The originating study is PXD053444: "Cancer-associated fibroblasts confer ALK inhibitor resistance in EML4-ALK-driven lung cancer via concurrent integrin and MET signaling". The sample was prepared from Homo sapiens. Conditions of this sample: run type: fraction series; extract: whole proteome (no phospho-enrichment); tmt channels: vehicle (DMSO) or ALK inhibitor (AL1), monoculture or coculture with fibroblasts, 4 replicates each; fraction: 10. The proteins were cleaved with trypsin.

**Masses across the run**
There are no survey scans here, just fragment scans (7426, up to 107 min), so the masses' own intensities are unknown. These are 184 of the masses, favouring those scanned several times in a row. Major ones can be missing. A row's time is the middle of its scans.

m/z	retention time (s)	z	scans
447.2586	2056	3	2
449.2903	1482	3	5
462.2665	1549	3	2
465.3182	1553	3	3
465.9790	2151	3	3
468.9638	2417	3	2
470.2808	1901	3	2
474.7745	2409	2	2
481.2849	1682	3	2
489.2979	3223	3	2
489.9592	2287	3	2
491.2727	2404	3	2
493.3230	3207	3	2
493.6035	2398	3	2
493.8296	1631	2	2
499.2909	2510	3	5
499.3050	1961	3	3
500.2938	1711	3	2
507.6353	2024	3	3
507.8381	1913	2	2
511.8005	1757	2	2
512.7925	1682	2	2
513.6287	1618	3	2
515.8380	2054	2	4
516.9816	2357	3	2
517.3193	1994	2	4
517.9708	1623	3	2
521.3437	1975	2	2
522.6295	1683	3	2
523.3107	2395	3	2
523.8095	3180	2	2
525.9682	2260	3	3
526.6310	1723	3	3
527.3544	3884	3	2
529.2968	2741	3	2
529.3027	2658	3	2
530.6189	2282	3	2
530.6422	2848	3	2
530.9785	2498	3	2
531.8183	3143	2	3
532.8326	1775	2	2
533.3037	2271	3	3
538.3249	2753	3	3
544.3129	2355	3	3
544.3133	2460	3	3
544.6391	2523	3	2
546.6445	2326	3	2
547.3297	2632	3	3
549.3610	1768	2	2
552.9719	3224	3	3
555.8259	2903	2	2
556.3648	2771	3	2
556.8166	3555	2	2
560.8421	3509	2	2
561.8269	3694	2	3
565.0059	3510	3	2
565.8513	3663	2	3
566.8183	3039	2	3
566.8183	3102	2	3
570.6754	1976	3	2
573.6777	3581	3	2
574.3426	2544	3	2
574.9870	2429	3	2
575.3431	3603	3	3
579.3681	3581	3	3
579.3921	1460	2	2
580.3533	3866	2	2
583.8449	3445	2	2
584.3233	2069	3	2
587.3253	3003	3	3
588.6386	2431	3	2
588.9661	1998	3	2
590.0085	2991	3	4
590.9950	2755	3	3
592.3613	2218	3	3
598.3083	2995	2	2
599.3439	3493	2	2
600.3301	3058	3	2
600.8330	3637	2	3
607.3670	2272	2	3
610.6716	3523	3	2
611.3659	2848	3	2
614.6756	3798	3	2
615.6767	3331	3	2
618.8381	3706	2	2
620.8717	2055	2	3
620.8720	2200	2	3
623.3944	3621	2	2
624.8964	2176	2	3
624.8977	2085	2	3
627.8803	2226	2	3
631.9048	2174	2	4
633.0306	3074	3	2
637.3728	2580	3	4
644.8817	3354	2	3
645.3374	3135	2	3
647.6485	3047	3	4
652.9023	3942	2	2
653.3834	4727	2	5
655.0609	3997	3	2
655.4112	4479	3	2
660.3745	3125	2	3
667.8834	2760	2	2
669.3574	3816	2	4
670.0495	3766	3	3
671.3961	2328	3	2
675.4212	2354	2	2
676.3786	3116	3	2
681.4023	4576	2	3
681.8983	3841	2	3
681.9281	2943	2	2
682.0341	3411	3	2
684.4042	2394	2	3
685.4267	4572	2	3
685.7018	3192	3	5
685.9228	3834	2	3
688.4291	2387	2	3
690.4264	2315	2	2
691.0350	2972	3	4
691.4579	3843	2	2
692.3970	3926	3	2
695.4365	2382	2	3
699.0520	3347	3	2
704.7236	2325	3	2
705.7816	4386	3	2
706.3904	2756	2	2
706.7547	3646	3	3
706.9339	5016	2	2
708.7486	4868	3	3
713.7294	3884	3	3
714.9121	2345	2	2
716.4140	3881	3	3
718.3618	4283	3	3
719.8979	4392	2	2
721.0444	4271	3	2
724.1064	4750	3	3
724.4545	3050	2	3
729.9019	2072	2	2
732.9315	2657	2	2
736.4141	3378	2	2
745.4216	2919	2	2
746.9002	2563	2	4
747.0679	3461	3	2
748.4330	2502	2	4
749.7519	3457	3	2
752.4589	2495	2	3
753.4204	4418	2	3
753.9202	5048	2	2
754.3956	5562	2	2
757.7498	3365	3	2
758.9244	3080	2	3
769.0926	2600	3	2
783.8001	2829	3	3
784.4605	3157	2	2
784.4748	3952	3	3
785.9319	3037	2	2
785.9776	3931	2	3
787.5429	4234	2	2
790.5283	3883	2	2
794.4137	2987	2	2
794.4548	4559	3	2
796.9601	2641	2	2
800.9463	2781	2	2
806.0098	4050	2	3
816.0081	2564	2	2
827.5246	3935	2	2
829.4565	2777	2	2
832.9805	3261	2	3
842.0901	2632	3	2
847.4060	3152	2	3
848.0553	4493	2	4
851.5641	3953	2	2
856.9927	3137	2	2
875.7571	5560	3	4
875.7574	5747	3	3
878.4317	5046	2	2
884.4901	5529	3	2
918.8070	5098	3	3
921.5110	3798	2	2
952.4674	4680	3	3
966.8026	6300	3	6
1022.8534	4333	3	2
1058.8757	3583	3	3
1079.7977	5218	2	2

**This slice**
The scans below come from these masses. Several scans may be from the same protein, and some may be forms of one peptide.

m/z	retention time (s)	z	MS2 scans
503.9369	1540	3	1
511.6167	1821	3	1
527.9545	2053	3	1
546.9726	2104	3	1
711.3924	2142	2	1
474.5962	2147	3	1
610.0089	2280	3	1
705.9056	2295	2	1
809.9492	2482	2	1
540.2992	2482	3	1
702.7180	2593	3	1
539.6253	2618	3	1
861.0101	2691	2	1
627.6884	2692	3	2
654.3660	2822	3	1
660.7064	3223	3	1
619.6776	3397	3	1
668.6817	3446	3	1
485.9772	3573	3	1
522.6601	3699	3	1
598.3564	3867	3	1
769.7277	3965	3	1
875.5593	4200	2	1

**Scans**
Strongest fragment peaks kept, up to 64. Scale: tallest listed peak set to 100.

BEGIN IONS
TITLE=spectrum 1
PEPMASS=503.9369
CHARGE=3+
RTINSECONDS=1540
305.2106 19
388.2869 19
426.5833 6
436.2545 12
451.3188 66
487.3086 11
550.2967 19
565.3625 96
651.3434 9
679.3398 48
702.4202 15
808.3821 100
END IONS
Matched peaks: [(808.3821, "b4"), (565.3625, "y2"), (451.3188, "y1"), (679.3398, "b3"), (550.2967, "b2"), (702.4202, "y3"), (436.2545, "b1"), (651.3434, "a3")]
Match: [TMTpro]-MNEEHNK[TMTpro] (confidence 99%)

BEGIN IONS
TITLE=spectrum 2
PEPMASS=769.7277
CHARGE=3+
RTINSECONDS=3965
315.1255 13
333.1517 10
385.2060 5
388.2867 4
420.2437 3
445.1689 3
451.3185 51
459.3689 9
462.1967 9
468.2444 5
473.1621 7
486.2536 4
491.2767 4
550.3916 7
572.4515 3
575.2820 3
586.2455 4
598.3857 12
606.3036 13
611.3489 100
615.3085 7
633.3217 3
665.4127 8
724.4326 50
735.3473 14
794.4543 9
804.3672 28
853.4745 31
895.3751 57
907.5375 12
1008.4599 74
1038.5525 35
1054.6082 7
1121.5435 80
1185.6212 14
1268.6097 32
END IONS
Matched peaks: [(611.3489, "y2"), (1121.5435, "b7"), (1008.4599, "b6"), (895.3751, "b5"), (451.3185, "y1"), (724.4326, "y3"), (1038.5525, "y6"), (1268.6097, "b8"), (853.4745, "y4"), (735.3473, "b4"), (1185.6212, "y7"), (606.3036, "b3"), (333.1517, "int(FGQ)"), (462.1967, "int(FGQE)"), (491.2767, "b2"), (420.2437, "b1")]
Match: [TMTpro]-DADEC[Carbamidomethyl]LLFGQEIC[Carbamidomethyl]K[TMTpro] isolated at M+1 (confidence 99%)

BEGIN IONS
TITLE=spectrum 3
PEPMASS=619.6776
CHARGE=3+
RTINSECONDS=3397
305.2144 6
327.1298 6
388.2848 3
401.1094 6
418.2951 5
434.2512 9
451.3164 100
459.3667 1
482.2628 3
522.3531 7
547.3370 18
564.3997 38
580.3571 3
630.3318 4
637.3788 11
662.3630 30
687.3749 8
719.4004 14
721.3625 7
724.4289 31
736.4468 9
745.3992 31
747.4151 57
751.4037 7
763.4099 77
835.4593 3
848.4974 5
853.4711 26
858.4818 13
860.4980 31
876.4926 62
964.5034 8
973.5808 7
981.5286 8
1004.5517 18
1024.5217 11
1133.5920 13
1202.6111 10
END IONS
Matched peaks: [(451.3164, "y1"), (763.4099, "b4"), (876.4926, "b5"), (564.3997, "y2"), (724.4289, "y3"), (745.3992, "b4-H2O"), (662.3630, "b3"), (853.4711, "y4"), (1004.5517, "b6"), (547.3370, "b2"), (858.4818, "b5-H2O"), (1133.5920, "b7"), (434.2512, "b1"), (981.5286, "y5"), (964.5034, "y5-NH3"), (305.2144, "whole tag"), (848.4974, "a5"), (482.2628, "y5-H2O^2"), (835.4593, "y4-H2O")]
Match: [TMTpro]-ELDTIQEC[Carbamidomethyl]IK[TMTpro] (confidence 99%)

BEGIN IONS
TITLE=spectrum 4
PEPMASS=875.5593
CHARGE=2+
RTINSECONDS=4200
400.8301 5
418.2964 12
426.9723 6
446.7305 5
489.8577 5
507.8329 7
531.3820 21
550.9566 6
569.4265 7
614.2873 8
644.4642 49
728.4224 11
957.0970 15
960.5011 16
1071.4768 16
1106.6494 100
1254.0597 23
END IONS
Matched peaks: [(1106.6494, "y8"), (644.4642, "b3"), (531.3820, "b2"), (418.2964, "b1"), (728.4224, "y4")]
Match: [TMTpro]-LIIPPALGYGK[TMTpro] (confidence 90%)

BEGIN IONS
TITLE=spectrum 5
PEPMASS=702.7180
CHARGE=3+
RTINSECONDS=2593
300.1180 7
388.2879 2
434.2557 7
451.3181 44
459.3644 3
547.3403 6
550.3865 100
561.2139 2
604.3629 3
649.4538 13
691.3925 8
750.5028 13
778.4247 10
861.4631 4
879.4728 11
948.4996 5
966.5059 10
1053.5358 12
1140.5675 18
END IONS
Matched peaks: [(550.3865, "y2"), (451.3181, "y1"), (1140.5675, "b9"), (649.4538, "y3"), (750.5028, "y4"), (1053.5358, "b8"), (879.4728, "b6"), (966.5059, "b7"), (778.4247, "b5"), (691.3925, "b4"), (434.2557, "b1"), (547.3403, "b2"), (948.4996, "b7-H2O"), (861.4631, "b6-H2O"), (604.3629, "b3")]
Match: [TMTpro]-EIGSSTSSSSETVVK[TMTpro] (confidence 99%)

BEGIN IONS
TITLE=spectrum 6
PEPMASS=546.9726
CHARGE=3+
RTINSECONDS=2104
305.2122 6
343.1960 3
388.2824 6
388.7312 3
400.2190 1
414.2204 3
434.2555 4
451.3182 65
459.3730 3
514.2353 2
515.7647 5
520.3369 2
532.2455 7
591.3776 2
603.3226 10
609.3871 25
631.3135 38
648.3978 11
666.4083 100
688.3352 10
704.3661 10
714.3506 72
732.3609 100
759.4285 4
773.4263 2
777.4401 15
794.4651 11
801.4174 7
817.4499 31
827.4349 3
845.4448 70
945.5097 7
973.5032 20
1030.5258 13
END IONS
Matched peaks: [(666.4083, "y4"), (732.3609, "b6"), (714.3506, "b6-H2O"), (845.4448, "b7"), (451.3182, "y1"), (817.4499, "a7"), (609.3871, "y3"), (973.5032, "b9"), (777.4401, "y6-NH3"), (1030.5258, "b10"), (648.3978, "y4-H2O"), (794.4651, "y6"), (704.3661, "a6"), (945.5097, "a9"), (305.2122, "whole tag"), (515.7647, "b10^2"), (827.4349, "b7-H2O"), (388.7312, "y6-H2O^2"), (414.2204, "b7-H2O^2"), (520.3369, "y2-H2O"), (591.3776, "y3-H2O")]
Match: EEGLFRIGAGASK[TMTpro] (confidence 80%)

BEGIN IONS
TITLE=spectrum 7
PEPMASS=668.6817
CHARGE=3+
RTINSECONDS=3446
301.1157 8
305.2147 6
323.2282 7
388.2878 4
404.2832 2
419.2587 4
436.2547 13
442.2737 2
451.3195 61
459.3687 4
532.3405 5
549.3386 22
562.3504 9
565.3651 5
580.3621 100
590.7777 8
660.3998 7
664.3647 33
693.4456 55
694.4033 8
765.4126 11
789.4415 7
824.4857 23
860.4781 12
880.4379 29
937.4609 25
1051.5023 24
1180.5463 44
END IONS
Matched peaks: [(580.3621, "y2"), (451.3195, "y1"), (693.4456, "y3"), (1180.5463, "b8"), (664.3647, "b3"), (880.4379, "b5"), (937.4609, "b6"), (1051.5023, "b7"), (824.4857, "y4"), (549.3386, "b2"), (436.2547, "b1"), (765.4126, "b4"), (562.3504, "y2-H2O"), (301.1157, "int(GNE)"), (305.2147, "whole tag")]
Match: [TMTpro]-MLDTDGNEMIEK[TMTpro] (confidence 99%)

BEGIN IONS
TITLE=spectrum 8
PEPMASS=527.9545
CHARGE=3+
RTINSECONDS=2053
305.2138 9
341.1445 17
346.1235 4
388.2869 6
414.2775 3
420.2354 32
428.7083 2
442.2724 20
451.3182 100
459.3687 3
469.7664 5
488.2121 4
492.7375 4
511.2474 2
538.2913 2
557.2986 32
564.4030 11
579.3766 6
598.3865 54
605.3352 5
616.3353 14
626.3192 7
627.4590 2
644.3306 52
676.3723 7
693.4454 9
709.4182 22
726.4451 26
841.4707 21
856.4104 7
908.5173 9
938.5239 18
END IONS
Matched peaks: [(451.3182, "y1"), (598.3865, "y2"), (644.3306, "b3"), (420.2354, "b1"), (557.2986, "b2"), (726.4451, "y3"), (709.4182, "y3-NH3"), (841.4707, "y4"), (938.5239, "y5"), (341.1445, "int(PDQ)"), (616.3353, "a3"), (305.2138, "whole tag"), (626.3192, "b3-H2O"), (856.4104, "b5"), (469.7664, "y5^2"), (488.2121, "int(PDQF)"), (492.7375, "b6^2"), (428.7083, "b5^2")]
Match: [TMTpro]-DHSPDQFK[TMTpro] (confidence 99%)

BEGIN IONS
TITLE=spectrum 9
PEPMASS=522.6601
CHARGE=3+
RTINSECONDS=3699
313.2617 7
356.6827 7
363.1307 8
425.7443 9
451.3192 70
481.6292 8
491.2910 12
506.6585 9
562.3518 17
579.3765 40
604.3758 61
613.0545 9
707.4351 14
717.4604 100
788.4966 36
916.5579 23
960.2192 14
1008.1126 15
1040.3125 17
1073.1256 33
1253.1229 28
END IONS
Matched peaks: [(717.4604, "b3"), (451.3192, "y1"), (604.3758, "b2"), (579.3765, "y2"), (788.4966, "b4"), (916.5579, "b6"), (562.3518, "y2-NH3"), (707.4351, "y4"), (491.2910, "b1")]
Match: [TMTpro]-WLLAAGAQK[TMTpro] (confidence 99%)

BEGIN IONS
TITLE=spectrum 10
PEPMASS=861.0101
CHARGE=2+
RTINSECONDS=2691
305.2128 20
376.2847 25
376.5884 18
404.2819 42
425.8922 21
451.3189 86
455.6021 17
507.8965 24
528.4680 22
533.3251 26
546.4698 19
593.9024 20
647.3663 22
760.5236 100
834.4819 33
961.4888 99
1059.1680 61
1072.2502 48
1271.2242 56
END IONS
Matched peaks: [(760.5236, "y4"), (961.4888, "b6"), (451.3189, "y1"), (404.2819, "b1"), (533.3251, "b2"), (376.2847, "a1"), (647.3663, "b3"), (305.2128, "whole tag")]
Match: [TMTpro]-VENGQEPVIK[TMTpro] (confidence 75%)

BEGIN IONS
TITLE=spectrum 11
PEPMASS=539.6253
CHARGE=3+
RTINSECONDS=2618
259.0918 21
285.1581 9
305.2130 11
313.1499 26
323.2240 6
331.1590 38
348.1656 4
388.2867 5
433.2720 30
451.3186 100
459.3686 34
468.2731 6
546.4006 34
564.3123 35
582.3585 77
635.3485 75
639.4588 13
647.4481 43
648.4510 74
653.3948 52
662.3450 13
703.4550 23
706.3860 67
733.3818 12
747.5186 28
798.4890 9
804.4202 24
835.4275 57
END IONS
Matched peaks: [(451.3186, "y1"), (582.3585, "y2"), (635.3485, "b3"), (706.3860, "b4"), (835.4275, "b5"), (653.3948, "y3"), (564.3123, "b2"), (433.2720, "b1"), (259.0918, "int(EE)"), (305.2130, "whole tag")]
Match: [TMTpro]-QMAAEEAMK[TMTpro] (confidence 99%)

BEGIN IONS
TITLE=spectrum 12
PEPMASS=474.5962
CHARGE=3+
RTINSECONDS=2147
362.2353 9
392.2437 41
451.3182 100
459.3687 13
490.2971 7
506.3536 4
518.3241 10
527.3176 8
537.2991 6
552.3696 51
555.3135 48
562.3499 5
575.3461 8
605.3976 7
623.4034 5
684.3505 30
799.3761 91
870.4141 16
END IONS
Matched peaks: [(451.3182, "y1"), (799.3761, "b4"), (552.3696, "y2"), (555.3135, "b2"), (392.2437, "b1"), (684.3505, "b3"), (870.4141, "b5"), (527.3176, "a2"), (605.3976, "y3-H2O"), (537.2991, "b2-H2O"), (623.4034, "y3")]
Match: [TMTpro]-SYEDATK[TMTpro] (confidence 99%)

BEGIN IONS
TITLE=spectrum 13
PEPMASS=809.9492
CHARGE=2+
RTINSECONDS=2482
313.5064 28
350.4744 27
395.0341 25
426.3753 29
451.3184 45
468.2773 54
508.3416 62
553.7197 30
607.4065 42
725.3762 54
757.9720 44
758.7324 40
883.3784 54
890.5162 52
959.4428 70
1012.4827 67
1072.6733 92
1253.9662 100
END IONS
Matched peaks: [(1012.4827, "b7"), (508.3416, "y2"), (468.2773, "b1"), (725.3762, "b4"), (451.3184, "y1"), (607.4065, "y3")]
Match: [TMTpro]-YEGASAEVGK[TMTpro] (confidence 99%)

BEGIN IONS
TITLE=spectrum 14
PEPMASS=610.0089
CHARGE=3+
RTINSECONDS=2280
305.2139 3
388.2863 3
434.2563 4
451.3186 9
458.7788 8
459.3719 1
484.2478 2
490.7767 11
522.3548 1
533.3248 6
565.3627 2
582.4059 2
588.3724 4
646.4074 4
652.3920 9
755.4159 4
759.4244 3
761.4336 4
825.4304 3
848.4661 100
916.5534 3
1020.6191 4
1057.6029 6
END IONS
Matched peaks: [(848.4661, "b5"), (490.7767, "y5^2"), (451.3186, "y1"), (458.7788, "y5-CH4SO^2"), (533.3248, "b2"), (434.2563, "b1"), (646.4074, "b3"), (916.5534, "y5-CH4SO"), (305.2139, "whole tag")]
Match: [TMTpro]-EVLSDPEM[Oxidation]RK[TMTpro] (confidence 95%)

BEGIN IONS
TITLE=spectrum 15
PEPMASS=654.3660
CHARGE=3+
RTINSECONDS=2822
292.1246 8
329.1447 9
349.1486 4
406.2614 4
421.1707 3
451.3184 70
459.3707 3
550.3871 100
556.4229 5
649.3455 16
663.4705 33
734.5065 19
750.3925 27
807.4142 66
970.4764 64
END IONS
Matched peaks: [(550.3871, "y2"), (451.3184, "y1"), (807.4142, "b5"), (970.4764, "b6"), (663.4705, "y3"), (750.3925, "b4"), (734.5065, "y4"), (649.3455, "b3"), (329.1447, "int(QEA)"), (349.1486, "int(GYQ)"), (406.2614, "b1"), (421.1707, "int(YQE)")]
Match: [TMTpro]-TNETGYQEAIVK[TMTpro] (confidence 99%)

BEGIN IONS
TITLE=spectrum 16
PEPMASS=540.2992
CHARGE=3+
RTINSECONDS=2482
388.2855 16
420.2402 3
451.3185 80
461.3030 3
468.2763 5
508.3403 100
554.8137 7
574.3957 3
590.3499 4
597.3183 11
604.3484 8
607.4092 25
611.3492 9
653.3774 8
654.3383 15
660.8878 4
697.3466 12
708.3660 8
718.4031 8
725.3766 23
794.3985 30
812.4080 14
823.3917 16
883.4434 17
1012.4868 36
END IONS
The same neutral mass as scan 13, in a different charge state and at about the same time. The peaks in common include scan 13's b1, b4, b7, y1, y2 and y3.
Matched peaks: [(508.3403, "y2"), (451.3185, "y1"), (1012.4868, "b7"), (794.3985, "b5-H2O"), (607.4092, "y3"), (725.3766, "b4"), (883.4434, "b6"), (654.3383, "b3"), (812.4080, "b5"), (597.3183, "b2"), (468.2763, "b1")]
Match: [TMTpro]-YEGASAEVGK[TMTpro] (confidence 99%)

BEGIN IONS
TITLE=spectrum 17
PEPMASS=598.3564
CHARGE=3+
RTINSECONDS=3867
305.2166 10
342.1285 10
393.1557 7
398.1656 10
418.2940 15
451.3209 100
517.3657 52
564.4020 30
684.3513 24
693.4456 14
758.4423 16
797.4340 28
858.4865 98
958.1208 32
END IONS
Matched peaks: [(451.3209, "y1"), (858.4865, "b5"), (517.3657, "b2"), (564.4020, "y2"), (418.2940, "b1"), (693.4456, "y3"), (342.1285, "int(PDE)")]
Match: [TMTpro]-IVPDEIEEIK[TMTpro] (confidence 99%)

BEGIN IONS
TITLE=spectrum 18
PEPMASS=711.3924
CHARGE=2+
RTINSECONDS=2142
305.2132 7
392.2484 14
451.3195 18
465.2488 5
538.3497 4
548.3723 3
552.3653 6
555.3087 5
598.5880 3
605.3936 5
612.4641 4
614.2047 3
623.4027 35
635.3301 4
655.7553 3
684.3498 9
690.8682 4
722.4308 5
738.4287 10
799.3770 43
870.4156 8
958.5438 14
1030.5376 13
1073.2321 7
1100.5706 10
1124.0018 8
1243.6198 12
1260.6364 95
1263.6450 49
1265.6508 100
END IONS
Same neutral mass as scan 12, at another charge and at about the same time. Recurring here: scan 12's b1, b2, b3, b4, b5, y1, y2 and y3.
Matched peaks: [(799.3770, "b4"), (623.4027, "y3"), (451.3195, "y1"), (392.2484, "b1"), (1030.5376, "y6"), (738.4287, "y4"), (684.3498, "b3"), (870.4156, "b5"), (305.2132, "whole tag"), (552.3653, "y2"), (555.3087, "b2"), (605.3936, "y3-H2O")]
Match: [TMTpro]-SYEDATK[TMTpro] (confidence 99%)

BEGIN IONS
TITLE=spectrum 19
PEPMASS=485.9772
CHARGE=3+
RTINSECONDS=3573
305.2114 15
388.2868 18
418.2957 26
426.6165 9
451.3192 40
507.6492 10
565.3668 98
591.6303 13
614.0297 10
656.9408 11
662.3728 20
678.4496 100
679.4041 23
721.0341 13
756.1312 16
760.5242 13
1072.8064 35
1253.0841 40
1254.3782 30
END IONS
Matched peaks: [(678.4496, "b3"), (565.3668, "b2"), (451.3192, "y1"), (418.2957, "b1"), (679.4041, "y3"), (662.3728, "y3-NH3"), (305.2114, "whole tag")]
Match: [TMTpro]-LFLVNNK[TMTpro] (confidence 95%)

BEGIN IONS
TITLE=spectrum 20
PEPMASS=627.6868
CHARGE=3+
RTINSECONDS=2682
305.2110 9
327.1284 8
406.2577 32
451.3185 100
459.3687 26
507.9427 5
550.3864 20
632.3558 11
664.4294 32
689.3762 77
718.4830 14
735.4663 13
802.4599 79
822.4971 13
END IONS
Matched peaks: [(451.3185, "y1"), (802.4599, "b5"), (689.3762, "b4"), (406.2577, "b1"), (664.4294, "y3"), (550.3864, "y2"), (735.4663, "y4"), (822.4971, "y5"), (632.3558, "b3"), (305.2110, "whole tag")]
Match: [TMTpro]-TPEGLQESANVK[TMTpro] (confidence 99%)

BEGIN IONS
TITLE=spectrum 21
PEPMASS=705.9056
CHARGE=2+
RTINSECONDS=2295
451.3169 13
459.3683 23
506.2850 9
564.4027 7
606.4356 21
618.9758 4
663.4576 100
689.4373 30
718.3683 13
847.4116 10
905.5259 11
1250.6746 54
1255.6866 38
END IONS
Matched peaks: [(451.3169, "y1"), (718.3683, "b4"), (905.5259, "y5"), (847.4116, "b5"), (506.2850, "b2"), (564.4027, "y2")]
Match: [TMTpro]-SNPDELK[TMTpro] (confidence 98%)

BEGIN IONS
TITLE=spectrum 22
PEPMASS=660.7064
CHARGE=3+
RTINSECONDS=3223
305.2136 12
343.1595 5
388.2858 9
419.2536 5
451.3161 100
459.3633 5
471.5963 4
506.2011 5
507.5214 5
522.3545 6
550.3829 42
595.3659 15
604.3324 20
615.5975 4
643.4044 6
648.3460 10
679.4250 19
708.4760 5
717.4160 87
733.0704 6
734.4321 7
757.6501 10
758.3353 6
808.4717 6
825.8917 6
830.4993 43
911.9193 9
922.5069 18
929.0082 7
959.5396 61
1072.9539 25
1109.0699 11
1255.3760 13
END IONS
Matched peaks: [(451.3161, "y1"), (717.4160, "b4"), (959.5396, "b6"), (830.4993, "b5"), (550.3829, "y2"), (604.3324, "b3"), (679.4250, "y3"), (922.5069, "y5"), (305.2136, "whole tag"), (808.4717, "y4"), (343.1595, "int(EVN)"), (419.2536, "b1")]
Match: [TMTpro]-NANLIEVNEEVK[TMTpro] (confidence 90%)

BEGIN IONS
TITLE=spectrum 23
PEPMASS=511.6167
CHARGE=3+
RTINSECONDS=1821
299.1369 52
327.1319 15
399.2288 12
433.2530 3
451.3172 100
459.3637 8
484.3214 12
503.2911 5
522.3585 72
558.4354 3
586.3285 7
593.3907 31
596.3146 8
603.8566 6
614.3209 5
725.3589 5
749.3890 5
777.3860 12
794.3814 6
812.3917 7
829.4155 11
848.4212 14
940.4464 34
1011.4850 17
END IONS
Matched peaks: [(451.3172, "y1"), (522.3585, "y2"), (299.1369, "a2"), (940.4464, "b7"), (593.3907, "y3"), (1011.4850, "b8"), (327.1319, "b2"), (596.3146, "b4"), (812.3917, "b6"), (794.3814, "b6-H2O"), (603.8566, "y8^2"), (725.3589, "b5"), (433.2530, "int(YLR)")]
Match: YYLRESQAAK[TMTpro] (confidence 99%)

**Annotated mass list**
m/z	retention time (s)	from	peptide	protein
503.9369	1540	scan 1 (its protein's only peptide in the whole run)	[TMTpro]-MNEEHNK[TMTpro]	PPFIA1 (or a close relative) (rests on one peptide)
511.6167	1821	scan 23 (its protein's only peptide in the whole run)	YYLRESQAAK[TMTpro]	SNX6 (rests on one peptide)
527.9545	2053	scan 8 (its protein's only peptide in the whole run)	[TMTpro]-DHSPDQFK[TMTpro]	MECR (rests on one peptide)
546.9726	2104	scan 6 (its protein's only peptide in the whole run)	EEGLFRIGAGASK[TMTpro] (uncertain)	ARHGAP17, if the peptide is right (rests on one peptide)
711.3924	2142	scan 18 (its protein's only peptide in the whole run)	[TMTpro]-SYEDATK[TMTpro]	RPA1 (rests on one peptide)
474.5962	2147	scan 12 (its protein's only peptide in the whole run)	[TMTpro]-SYEDATK[TMTpro]	RPA1 (rests on one peptide)
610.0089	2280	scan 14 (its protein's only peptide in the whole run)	[TMTpro]-EVLSDPEM[Oxidation]RK[TMTpro]	DNAJC3 (rests on one peptide)
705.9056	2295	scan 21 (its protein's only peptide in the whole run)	[TMTpro]-SNPDELK[TMTpro]	BRAP (rests on one peptide)
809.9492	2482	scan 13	[TMTpro]-YEGASAEVGK[TMTpro]	UACA
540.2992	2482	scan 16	[TMTpro]-YEGASAEVGK[TMTpro]	UACA
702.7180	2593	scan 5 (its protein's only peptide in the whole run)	[TMTpro]-EIGSSTSSSSETVVK[TMTpro]	FRMD6 (rests on one peptide)
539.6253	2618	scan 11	[TMTpro]-QMAAEEAMK[TMTpro]	ADAR
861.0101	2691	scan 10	[TMTpro]-VENGQEPVIK[TMTpro] (uncertain)	ADAR, if the peptide is right
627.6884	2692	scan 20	[TMTpro]-TPEGLQESANVK[TMTpro]	MACF1
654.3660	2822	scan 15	[TMTpro]-TNETGYQEAIVK[TMTpro]	MICU2
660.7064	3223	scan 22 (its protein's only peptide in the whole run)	[TMTpro]-NANLIEVNEEVK[TMTpro]	CCZ1 (rests on one peptide)
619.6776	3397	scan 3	[TMTpro]-ELDTIQEC[Carbamidomethyl]IK[TMTpro]	UACA
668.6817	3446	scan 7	[TMTpro]-MLDTDGNEMIEK[TMTpro]	MICU2
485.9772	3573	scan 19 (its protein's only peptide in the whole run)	[TMTpro]-LFLVNNK[TMTpro]	PPP1R7 (rests on one peptide)
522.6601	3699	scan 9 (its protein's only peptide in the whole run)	[TMTpro]-WLLAAGAQK[TMTpro]	TPP1 (rests on one peptide)
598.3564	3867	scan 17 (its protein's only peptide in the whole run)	[TMTpro]-IVPDEIEEIK[TMTpro]	GPHN (rests on one peptide)
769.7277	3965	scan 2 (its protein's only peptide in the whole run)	[TMTpro]-DADEC[Carbamidomethyl]LLFGQEIC[Carbamidomethyl]K[TMTpro] isolated at M+1	LTBP1 (rests on one peptide)
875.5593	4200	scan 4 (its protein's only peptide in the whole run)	[TMTpro]-LIIPPALGYGK[TMTpro]	FKBP14 (rests on one peptide)

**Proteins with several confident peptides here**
- Scans 3, 13 and 16: 2 peptides of Uveal autoantigen with coiled-coil domains and ankyrin repeats (UACA, Q9BZF9). These scans cover residues 553-562 and 973-982 of its 1416 residues.
- Scans 7 and 15: 2 peptides of Calcium uptake protein 2, mitochondrial (MICU2, Q8IYU8). These scans cover residues 183-194 and 215-226 of its 434 residues.